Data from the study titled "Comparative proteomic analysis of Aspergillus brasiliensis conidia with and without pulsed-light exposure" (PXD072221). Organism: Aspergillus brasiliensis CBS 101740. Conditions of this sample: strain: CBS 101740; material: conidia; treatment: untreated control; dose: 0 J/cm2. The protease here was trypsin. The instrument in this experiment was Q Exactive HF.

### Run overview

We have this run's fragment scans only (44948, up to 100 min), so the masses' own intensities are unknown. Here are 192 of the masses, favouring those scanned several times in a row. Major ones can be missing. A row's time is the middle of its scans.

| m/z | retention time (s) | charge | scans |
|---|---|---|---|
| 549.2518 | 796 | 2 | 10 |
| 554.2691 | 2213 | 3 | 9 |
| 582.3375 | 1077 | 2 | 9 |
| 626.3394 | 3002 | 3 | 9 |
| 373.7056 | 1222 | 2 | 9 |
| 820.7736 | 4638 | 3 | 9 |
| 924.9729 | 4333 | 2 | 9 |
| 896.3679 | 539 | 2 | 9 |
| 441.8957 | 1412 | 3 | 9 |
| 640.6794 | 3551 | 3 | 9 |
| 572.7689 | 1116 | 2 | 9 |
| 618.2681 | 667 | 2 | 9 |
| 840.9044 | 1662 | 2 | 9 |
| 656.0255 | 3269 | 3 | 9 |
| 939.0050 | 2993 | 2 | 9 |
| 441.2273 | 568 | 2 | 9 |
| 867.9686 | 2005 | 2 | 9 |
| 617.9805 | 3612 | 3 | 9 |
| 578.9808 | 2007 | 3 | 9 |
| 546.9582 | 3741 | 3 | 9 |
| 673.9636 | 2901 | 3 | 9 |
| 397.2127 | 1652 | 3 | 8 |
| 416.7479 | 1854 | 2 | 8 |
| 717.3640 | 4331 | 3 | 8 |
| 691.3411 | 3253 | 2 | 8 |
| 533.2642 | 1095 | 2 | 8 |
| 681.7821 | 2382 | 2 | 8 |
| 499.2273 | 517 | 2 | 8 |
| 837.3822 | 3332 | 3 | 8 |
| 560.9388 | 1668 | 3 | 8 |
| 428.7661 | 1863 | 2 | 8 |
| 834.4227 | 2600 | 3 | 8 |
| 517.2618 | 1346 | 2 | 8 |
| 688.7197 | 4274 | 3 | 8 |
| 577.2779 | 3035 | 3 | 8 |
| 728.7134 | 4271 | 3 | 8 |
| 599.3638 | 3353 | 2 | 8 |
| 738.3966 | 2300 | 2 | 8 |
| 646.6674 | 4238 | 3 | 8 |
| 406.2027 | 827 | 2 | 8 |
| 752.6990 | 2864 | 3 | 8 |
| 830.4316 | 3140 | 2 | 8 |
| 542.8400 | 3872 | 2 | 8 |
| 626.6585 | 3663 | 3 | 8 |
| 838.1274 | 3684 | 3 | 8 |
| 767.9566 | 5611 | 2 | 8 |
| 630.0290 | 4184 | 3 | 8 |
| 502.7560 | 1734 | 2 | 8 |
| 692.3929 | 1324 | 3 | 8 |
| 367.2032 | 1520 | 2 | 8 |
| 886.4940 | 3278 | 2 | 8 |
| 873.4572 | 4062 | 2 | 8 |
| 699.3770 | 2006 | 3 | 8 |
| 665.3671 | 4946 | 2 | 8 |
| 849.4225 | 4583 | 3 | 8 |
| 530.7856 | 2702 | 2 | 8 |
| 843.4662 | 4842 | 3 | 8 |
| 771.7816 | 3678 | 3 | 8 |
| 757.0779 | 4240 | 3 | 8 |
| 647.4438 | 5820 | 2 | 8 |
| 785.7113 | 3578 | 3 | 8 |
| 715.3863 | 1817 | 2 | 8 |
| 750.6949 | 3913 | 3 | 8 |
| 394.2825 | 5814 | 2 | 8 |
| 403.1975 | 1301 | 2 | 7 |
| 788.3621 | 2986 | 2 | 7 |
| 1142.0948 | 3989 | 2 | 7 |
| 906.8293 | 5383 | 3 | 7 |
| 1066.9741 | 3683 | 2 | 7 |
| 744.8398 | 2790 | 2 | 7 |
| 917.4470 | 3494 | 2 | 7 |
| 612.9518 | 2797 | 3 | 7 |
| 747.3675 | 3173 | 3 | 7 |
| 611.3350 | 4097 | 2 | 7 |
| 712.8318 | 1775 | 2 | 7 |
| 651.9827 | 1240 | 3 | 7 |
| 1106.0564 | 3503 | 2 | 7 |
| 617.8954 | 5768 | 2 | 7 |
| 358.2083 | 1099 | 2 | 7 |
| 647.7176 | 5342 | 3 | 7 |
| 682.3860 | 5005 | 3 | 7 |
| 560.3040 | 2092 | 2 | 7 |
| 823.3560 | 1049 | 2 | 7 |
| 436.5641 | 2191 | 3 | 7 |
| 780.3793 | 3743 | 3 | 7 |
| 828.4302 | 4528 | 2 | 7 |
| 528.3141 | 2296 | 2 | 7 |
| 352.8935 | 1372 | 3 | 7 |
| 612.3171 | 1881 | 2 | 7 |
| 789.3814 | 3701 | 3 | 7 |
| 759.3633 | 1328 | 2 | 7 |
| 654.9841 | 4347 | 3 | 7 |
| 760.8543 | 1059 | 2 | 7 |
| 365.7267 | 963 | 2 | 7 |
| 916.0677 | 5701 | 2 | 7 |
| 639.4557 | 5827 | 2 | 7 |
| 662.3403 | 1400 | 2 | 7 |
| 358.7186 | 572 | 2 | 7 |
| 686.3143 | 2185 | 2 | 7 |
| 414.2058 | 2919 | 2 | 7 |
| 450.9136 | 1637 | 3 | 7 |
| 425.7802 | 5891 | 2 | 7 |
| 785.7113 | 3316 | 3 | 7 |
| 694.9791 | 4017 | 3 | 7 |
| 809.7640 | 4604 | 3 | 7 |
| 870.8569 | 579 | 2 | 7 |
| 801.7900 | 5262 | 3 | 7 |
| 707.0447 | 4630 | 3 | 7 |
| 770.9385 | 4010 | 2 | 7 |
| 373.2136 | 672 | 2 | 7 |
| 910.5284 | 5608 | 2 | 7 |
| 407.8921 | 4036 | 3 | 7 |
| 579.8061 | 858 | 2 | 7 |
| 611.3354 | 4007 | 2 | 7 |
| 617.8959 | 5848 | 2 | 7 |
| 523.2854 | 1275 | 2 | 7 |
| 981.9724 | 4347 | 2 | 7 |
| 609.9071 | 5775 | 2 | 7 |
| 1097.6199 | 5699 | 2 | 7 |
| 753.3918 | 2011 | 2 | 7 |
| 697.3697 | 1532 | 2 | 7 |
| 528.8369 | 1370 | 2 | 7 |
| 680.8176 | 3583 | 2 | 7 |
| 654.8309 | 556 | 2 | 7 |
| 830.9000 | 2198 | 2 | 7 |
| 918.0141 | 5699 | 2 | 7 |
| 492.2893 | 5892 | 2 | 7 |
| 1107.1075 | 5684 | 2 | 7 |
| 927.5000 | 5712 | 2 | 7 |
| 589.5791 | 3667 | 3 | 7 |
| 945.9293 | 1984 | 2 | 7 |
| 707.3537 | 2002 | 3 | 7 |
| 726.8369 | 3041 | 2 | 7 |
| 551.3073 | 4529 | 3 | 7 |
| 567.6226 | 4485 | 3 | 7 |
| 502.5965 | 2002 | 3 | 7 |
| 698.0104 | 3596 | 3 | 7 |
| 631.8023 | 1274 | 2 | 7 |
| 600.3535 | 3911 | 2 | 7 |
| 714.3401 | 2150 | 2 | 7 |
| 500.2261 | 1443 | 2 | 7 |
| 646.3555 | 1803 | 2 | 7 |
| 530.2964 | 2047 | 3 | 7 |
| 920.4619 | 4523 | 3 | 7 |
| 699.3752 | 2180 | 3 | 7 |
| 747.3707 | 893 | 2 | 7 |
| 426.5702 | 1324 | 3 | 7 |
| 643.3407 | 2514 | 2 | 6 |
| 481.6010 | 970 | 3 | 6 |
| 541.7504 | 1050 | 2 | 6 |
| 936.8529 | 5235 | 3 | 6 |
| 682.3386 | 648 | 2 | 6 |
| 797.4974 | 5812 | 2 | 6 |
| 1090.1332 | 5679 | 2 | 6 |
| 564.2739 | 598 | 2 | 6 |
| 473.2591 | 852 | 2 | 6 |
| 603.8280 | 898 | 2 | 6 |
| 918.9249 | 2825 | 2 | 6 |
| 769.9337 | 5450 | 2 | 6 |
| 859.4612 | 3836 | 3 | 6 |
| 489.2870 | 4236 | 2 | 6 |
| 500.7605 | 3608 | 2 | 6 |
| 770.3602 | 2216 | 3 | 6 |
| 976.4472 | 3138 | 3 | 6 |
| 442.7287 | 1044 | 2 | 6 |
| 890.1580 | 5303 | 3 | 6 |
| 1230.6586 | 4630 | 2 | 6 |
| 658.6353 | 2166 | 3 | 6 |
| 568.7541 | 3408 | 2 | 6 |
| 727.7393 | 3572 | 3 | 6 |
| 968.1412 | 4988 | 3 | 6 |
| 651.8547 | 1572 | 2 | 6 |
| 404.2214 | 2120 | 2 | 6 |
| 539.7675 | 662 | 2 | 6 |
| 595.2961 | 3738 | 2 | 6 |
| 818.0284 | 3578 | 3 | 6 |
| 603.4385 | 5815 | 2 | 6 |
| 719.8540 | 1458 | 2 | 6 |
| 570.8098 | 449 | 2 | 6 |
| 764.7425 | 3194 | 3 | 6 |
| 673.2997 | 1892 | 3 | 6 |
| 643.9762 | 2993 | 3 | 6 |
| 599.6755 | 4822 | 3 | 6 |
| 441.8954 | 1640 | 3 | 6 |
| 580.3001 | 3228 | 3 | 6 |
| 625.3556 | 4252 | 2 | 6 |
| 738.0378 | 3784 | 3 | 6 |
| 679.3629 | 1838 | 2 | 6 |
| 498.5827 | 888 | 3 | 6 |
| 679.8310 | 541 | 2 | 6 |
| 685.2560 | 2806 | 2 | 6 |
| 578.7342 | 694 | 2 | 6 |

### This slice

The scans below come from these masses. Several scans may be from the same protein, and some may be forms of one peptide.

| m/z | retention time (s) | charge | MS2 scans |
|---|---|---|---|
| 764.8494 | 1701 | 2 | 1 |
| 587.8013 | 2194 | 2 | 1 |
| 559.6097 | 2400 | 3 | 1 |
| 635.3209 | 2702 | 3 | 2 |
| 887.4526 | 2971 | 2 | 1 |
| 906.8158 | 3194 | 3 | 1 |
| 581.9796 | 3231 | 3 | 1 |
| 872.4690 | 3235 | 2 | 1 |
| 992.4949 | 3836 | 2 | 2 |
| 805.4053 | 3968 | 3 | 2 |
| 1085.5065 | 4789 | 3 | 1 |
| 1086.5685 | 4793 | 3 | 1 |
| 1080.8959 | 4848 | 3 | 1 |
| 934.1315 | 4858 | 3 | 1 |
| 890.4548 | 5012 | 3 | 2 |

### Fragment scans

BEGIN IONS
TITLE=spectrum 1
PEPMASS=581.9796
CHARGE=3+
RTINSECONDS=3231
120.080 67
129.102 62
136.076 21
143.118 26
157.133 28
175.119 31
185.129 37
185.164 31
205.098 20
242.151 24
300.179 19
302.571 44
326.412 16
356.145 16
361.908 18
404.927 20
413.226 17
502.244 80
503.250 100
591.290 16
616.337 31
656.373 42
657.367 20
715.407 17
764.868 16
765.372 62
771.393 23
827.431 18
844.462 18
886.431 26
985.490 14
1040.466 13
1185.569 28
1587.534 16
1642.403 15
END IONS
Peptide: IAVFKAEVDDGPDVLR
Conf.: confident
From: Protein transport protein SEC23 (ASPBRDRAFT_118387, A0A1L9UTT4)
Peak annotations: 120.080 [Imm-F], 157.133 [a2], 175.119 [y1], 185.129 [b2], 300.179 [y5++], 656.373 [y6], 771.393 [y7], 886.431 [y8], 985.490 [y9], 1185.569 [y11]

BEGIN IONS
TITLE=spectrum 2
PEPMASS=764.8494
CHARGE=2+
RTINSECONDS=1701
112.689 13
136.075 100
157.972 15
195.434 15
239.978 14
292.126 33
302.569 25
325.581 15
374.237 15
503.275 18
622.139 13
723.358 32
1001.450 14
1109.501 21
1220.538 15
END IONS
Peptide: AGYQEQEGYENLK
Conf.: probable
From: Protein transport protein SEC23 (ASPBRDRAFT_118387, A0A1L9UTT4)
Peak annotations: 136.075 [Imm-Y], 292.126 [b3], 374.237 [y3], 503.275 [y4], 723.358 [y6], 1109.501 [y9], 1220.538 [y10-NH3]

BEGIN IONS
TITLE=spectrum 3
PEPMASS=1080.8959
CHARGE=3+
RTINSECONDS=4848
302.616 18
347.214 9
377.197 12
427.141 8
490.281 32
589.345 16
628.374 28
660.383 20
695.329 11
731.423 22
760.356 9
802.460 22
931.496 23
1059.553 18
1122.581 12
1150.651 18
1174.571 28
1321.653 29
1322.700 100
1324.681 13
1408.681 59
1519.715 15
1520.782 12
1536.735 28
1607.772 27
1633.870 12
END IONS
Peptide: VTTVARPLSGPAGDPTLAQSFDQEAAAVLMAR
Conf.: confident
From: Protein transport protein SEC23 (ASPBRDRAFT_118387, A0A1L9UTT4)
Peak annotations: 377.197 [y3], 490.281 [y4], 589.345 [y5], 628.374 [b6], 660.383 [y6], 731.423 [y7], 760.356 [y14-NH3++], 802.460 [y8], 931.496 [y9], 1059.553 [y10], 1150.651 [b12], 1174.571 [y11], 1321.653 [y12], 1322.700 [b14], 1408.681 [y13], 1519.715 [y14-NH3], 1520.782 [b16], 1536.735 [y14], 1607.772 [y15], 1633.870 [b17]

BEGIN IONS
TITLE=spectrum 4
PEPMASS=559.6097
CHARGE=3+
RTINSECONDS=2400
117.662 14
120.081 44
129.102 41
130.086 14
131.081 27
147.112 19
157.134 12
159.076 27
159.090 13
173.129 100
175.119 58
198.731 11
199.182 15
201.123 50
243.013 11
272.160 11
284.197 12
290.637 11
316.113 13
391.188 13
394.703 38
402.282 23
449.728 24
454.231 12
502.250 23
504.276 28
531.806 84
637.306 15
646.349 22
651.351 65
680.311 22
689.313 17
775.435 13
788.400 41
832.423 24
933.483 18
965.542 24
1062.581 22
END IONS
Peptide: SLVEGEETWEDVRK
Conf.: confident
From: glycine--tRNA ligase (ASPBRDRAFT_58086, A0A1L9UB14)
Peak annotations: 129.102 [y1-H2O], 130.086 [y1-NH3], 147.112 [y1], 159.090 [Imm-W], 173.129 [a2], 201.123 [b2], 316.113 [internal EGE], 402.282 [y3], 646.349 [y5], 680.311 [y11-H2O++], 689.313 [y11++], 832.423 [y6], 933.483 [y7]

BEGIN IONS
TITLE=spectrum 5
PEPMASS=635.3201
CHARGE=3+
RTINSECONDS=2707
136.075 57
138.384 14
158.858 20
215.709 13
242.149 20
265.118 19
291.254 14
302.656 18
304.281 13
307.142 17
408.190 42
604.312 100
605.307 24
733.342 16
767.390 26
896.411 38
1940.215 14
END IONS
Peptide: EKPDSPLLQYEPVTC(+57.02)K
Conf.: probable
From: Protein transport protein SEC23 (ASPBRDRAFT_118387, A0A1L9UTT4)
Peak annotations: 136.075 [Imm-Y], 242.149 [internal LQ], 302.656 [y5++], 307.142 [y2], 408.190 [y3], 604.312 [y5], 733.342 [y6], 767.390 [b7], 896.411 [y7]

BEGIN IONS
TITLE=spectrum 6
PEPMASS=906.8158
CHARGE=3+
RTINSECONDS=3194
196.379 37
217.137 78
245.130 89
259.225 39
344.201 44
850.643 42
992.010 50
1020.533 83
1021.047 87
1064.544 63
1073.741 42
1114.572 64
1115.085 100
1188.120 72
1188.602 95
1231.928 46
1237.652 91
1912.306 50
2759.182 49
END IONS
Peptide: IMVFTSGPATEGPGHVVGPELKEPIR
Conf.: possible
From: Protein transport protein SEC23 (ASPBRDRAFT_118387, A0A1L9UTT4), if the peptide is right
Peak annotations: 217.137 [a2], 245.130 [b2], 344.201 [b3], 1020.533 [y20++], 1114.572 [y22++], 1188.120 [y23++], 1237.652 [y24++]

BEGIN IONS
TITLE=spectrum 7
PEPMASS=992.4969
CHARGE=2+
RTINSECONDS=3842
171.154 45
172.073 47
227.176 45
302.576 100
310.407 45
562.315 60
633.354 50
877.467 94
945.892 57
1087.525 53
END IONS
Peptide: LLEFNQQSM(+15.99)PFASASIGK
Conf.: possible
From: glycine--tRNA ligase (ASPBRDRAFT_58086, A0A1L9UB14), if the peptide is right
Peak annotations: 227.176 [b2], 562.315 [y6], 633.354 [y7], 877.467 [y9]

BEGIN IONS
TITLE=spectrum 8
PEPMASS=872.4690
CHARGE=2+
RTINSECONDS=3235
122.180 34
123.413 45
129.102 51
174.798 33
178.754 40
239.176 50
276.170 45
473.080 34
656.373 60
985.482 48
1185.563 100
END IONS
The same neutral mass as scan 1, at another charge and at about the same time. Recurring here: that scan's y6, y9 and y11.
Peptide: IAVFKAEVDDGPDVLR
Conf.: possible
From: Protein transport protein SEC23 (ASPBRDRAFT_118387, A0A1L9UTT4), if the peptide is right
Peak annotations: 656.373 [y6], 985.482 [y9], 1185.563 [y11]

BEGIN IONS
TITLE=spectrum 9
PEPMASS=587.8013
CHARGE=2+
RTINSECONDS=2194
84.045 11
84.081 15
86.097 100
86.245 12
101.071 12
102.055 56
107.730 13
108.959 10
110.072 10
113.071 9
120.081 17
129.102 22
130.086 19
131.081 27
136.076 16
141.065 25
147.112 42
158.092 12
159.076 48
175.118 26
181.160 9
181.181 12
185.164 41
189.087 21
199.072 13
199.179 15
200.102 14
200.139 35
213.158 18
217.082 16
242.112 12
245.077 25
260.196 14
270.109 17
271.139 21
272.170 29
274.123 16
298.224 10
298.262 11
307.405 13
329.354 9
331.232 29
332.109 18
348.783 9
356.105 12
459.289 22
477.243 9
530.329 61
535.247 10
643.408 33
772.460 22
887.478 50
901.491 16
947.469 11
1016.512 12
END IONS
Peptide: ASEDEIAQAIK
Conf.: confident
From: glycine--tRNA ligase (ASPBRDRAFT_58086, A0A1L9UB14)
Peak annotations: 84.045 [Imm-E-H2O], 84.081 [Imm-K-NH3], 86.097 [Imm-L/I], 101.071 [Imm-Q], 102.055 [Imm-E], 129.102 [y1-H2O], 130.086 [y1-NH3], 131.081 [a2], 141.065 [b2-H2O], 147.112 [y1], 159.076 [b2], 189.087 [internal SE-CO], 199.072 [internal SE-H2O], 200.102 [internal AQ], 217.082 [internal SE], 245.077 [internal ED], 260.196 [y2], 270.109 [b3-H2O], 271.139 [internal AQA], 331.232 [y3], 332.109 [internal SED], 459.289 [y4], 530.329 [y5], 643.408 [y6], 772.460 [y7], 887.478 [y8], 1016.512 [y9]

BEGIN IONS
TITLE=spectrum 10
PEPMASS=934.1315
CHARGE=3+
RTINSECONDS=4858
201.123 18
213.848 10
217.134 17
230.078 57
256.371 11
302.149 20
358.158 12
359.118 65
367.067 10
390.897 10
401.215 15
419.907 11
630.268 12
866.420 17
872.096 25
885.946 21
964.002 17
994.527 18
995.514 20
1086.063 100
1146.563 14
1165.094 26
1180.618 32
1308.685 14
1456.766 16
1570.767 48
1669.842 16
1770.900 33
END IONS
Peptide: NDELGTPFGVTVDFQSVKDNTFTLR
Conf.: confident
From: glycine--tRNA ligase (ASPBRDRAFT_58086, A0A1L9UB14)
Peak annotations: 201.123 [internal VT], 230.078 [b2], 302.149 [internal PFG], 358.158 [internal DEL], 359.118 [b3], 401.215 [internal PFGV], 630.268 [b6], 866.420 [y7], 885.946 [y15++], 964.002 [y17++], 994.527 [y8], 1086.063 [y19++], 1165.094 [y21++], 1180.618 [y10], 1308.685 [y11], 1570.767 [y13], 1669.842 [y14], 1770.900 [y15]

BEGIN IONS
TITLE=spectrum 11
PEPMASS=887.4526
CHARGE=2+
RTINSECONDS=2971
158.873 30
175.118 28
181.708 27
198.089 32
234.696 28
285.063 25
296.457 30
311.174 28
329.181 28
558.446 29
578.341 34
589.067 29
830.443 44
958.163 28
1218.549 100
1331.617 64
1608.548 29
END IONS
Peptide: QSLLINC(+57.02)NPETNTLR as its M+1 isotope
Conf.: probable
From: glycine--tRNA ligase (ASPBRDRAFT_58086, A0A1L9UB14)
Peak annotations: 175.118 [y1], 198.089 [b2-H2O], 311.174 [b3-H2O], 329.181 [b3], 830.443 [y7], 1218.549 [y10], 1331.617 [y11]

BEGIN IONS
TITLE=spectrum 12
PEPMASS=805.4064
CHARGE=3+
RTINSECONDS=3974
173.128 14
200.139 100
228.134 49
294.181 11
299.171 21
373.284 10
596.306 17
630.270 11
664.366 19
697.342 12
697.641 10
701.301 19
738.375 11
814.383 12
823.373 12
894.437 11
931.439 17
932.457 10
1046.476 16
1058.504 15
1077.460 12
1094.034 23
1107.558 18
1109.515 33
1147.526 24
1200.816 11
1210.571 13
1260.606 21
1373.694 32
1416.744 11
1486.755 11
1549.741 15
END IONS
Peptide: NLANYTGGHILLTDSFTSSQFK
Conf.: confident
From: Protein transport protein SEC23 (ASPBRDRAFT_118387, A0A1L9UTT4)
Peak annotations: 200.139 [a2], 228.134 [b2], 294.181 [y2], 299.171 [b3], 596.306 [y5], 697.342 [y6], 931.439 [y8], 1046.476 [y9], 1058.504 [y19++], 1094.034 [y20++], 1147.526 [y10], 1260.606 [y11], 1373.694 [y12], 1486.755 [y13]

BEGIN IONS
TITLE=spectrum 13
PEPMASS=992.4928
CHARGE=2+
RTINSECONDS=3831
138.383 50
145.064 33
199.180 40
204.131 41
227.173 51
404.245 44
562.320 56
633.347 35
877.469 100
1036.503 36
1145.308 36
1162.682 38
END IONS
Peptide: LLEFNQQSM(+15.99)PFASASIGK
Conf.: probable
From: glycine--tRNA ligase (ASPBRDRAFT_58086, A0A1L9UB14)
Peak annotations: 199.180 [a2], 204.131 [y2], 227.173 [b2], 404.245 [y4], 562.320 [y6], 633.347 [y7], 877.469 [y9]

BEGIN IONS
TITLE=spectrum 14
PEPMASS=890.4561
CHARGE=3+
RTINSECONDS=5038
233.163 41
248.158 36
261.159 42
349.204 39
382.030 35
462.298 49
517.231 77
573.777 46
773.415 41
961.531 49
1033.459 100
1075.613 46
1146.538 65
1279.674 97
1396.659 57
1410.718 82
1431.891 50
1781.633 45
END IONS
Peptide: IFDKDANDNLLMGFNASLEVLTTK
Conf.: probable
From: Protein transport protein SEC23 (ASPBRDRAFT_118387, A0A1L9UTT4)
Peak annotations: 233.163 [a2], 248.158 [y2], 261.159 [b2], 349.204 [y3], 462.298 [y4], 517.231 [b9++], 573.777 [b10++], 1033.459 [b9], 1075.613 [y10], 1146.538 [b10], 1279.674 [y12], 1410.718 [y13]

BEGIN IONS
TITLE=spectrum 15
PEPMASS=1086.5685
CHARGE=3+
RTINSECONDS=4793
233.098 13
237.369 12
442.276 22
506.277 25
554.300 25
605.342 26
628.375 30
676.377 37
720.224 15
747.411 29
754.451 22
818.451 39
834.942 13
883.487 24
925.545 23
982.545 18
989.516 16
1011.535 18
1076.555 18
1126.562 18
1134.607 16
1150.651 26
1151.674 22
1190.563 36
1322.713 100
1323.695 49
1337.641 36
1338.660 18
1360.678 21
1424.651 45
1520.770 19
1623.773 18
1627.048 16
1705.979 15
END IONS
Peptide: VTTVARPLSGPAGDPTLAQSFDQEAAAVLM(+15.99)AR as its M+1 isotope
Conf.: probable
From: Protein transport protein SEC23 (ASPBRDRAFT_118387, A0A1L9UTT4)
Peak annotations: 442.276 [y4-CH4SO], 506.277 [y4], 605.342 [y5], 628.375 [b6], 676.377 [y6], 747.411 [y7], 754.451 [y8-CH4SO], 818.451 [y8], 925.545 [b9], 1150.651 [b12], 1190.563 [y11], 1322.713 [b14], 1337.641 [y12], 1360.678 [y13-CH4SO], 1623.773 [y15]

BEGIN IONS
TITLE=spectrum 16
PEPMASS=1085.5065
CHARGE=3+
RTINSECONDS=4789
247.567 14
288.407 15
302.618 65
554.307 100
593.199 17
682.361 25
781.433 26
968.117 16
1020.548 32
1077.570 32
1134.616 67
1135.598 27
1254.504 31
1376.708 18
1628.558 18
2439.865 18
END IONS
Peptide: M(+15.99)C(+57.02)GIDPASSYGVYFEIANQGGPAAVQPGPQR as its M+1 isotope
Conf.: probable
From: Protein transport protein SEC23 (ASPBRDRAFT_118387, A0A1L9UTT4)
Peak annotations: 554.307 [y5], 593.199 [b5], 682.361 [y6], 781.433 [y7], 1020.548 [y10], 1077.570 [y11], 1134.616 [y12], 1254.504 [b12], 1376.708 [y14]

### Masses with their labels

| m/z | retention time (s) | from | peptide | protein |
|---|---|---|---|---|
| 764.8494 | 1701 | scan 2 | AGYQEQEGYENLK | Protein transport protein SEC23 (A0A1L9UTT4) |
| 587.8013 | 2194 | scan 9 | ASEDEIAQAIK | glycine--tRNA ligase (A0A1L9UB14) |
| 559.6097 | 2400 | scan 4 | SLVEGEETWEDVRK | glycine--tRNA ligase (A0A1L9UB14) |
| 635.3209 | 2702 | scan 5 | EKPDSPLLQYEPVTC(+57.02)K | Protein transport protein SEC23 (A0A1L9UTT4) |
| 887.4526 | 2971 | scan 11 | QSLLINC(+57.02)NPETNTLR as its M+1 isotope | glycine--tRNA ligase (A0A1L9UB14) |
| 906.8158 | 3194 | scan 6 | IMVFTSGPATEGPGHVVGPELKEPIR (uncertain) | Protein transport protein SEC23 (A0A1L9UTT4), if the peptide is right |
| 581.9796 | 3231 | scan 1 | IAVFKAEVDDGPDVLR | Protein transport protein SEC23 (A0A1L9UTT4) |
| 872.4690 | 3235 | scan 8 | IAVFKAEVDDGPDVLR (uncertain) | Protein transport protein SEC23 (A0A1L9UTT4), if the peptide is right |
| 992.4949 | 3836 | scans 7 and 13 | LLEFNQQSM(+15.99)PFASASIGK | glycine--tRNA ligase (A0A1L9UB14) |
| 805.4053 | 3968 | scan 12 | NLANYTGGHILLTDSFTSSQFK | Protein transport protein SEC23 (A0A1L9UTT4) |
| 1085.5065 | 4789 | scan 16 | M(+15.99)C(+57.02)GIDPASSYGVYFEIANQGGPAAVQPGPQR as its M+1 isotope | Protein transport protein SEC23 (A0A1L9UTT4) |
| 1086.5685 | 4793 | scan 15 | VTTVARPLSGPAGDPTLAQSFDQEAAAVLM(+15.99)AR as its M+1 isotope | Protein transport protein SEC23 (A0A1L9UTT4) |
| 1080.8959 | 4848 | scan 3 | VTTVARPLSGPAGDPTLAQSFDQEAAAVLMAR | Protein transport protein SEC23 (A0A1L9UTT4) |
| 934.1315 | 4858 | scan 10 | NDELGTPFGVTVDFQSVKDNTFTLR | glycine--tRNA ligase (A0A1L9UB14) |
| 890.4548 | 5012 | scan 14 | IFDKDANDNLLMGFNASLEVLTTK | Protein transport protein SEC23 (A0A1L9UTT4) |

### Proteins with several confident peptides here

- Scans 1, 2, 3, 5, 12, 14, 15 and 16: 7 peptides of Protein transport protein SEC23 (ASPBRDRAFT_118387, A0A1L9UTT4). These scans cover residues 49-64, 363-384, 390-413, 449-479, 499-546 and 673-685 of its 761 residues. Scans 6 and 8 may belong here too.
- Scans 4, 9, 10, 11 and 13: 5 peptides of glycine--tRNA ligase (ASPBRDRAFT_58086, A0A1L9UB14). These scans cover residues 232-249, 587-611, 621-645 and 1154-1168 of its 1246 residues. Scan 7 may belong here too.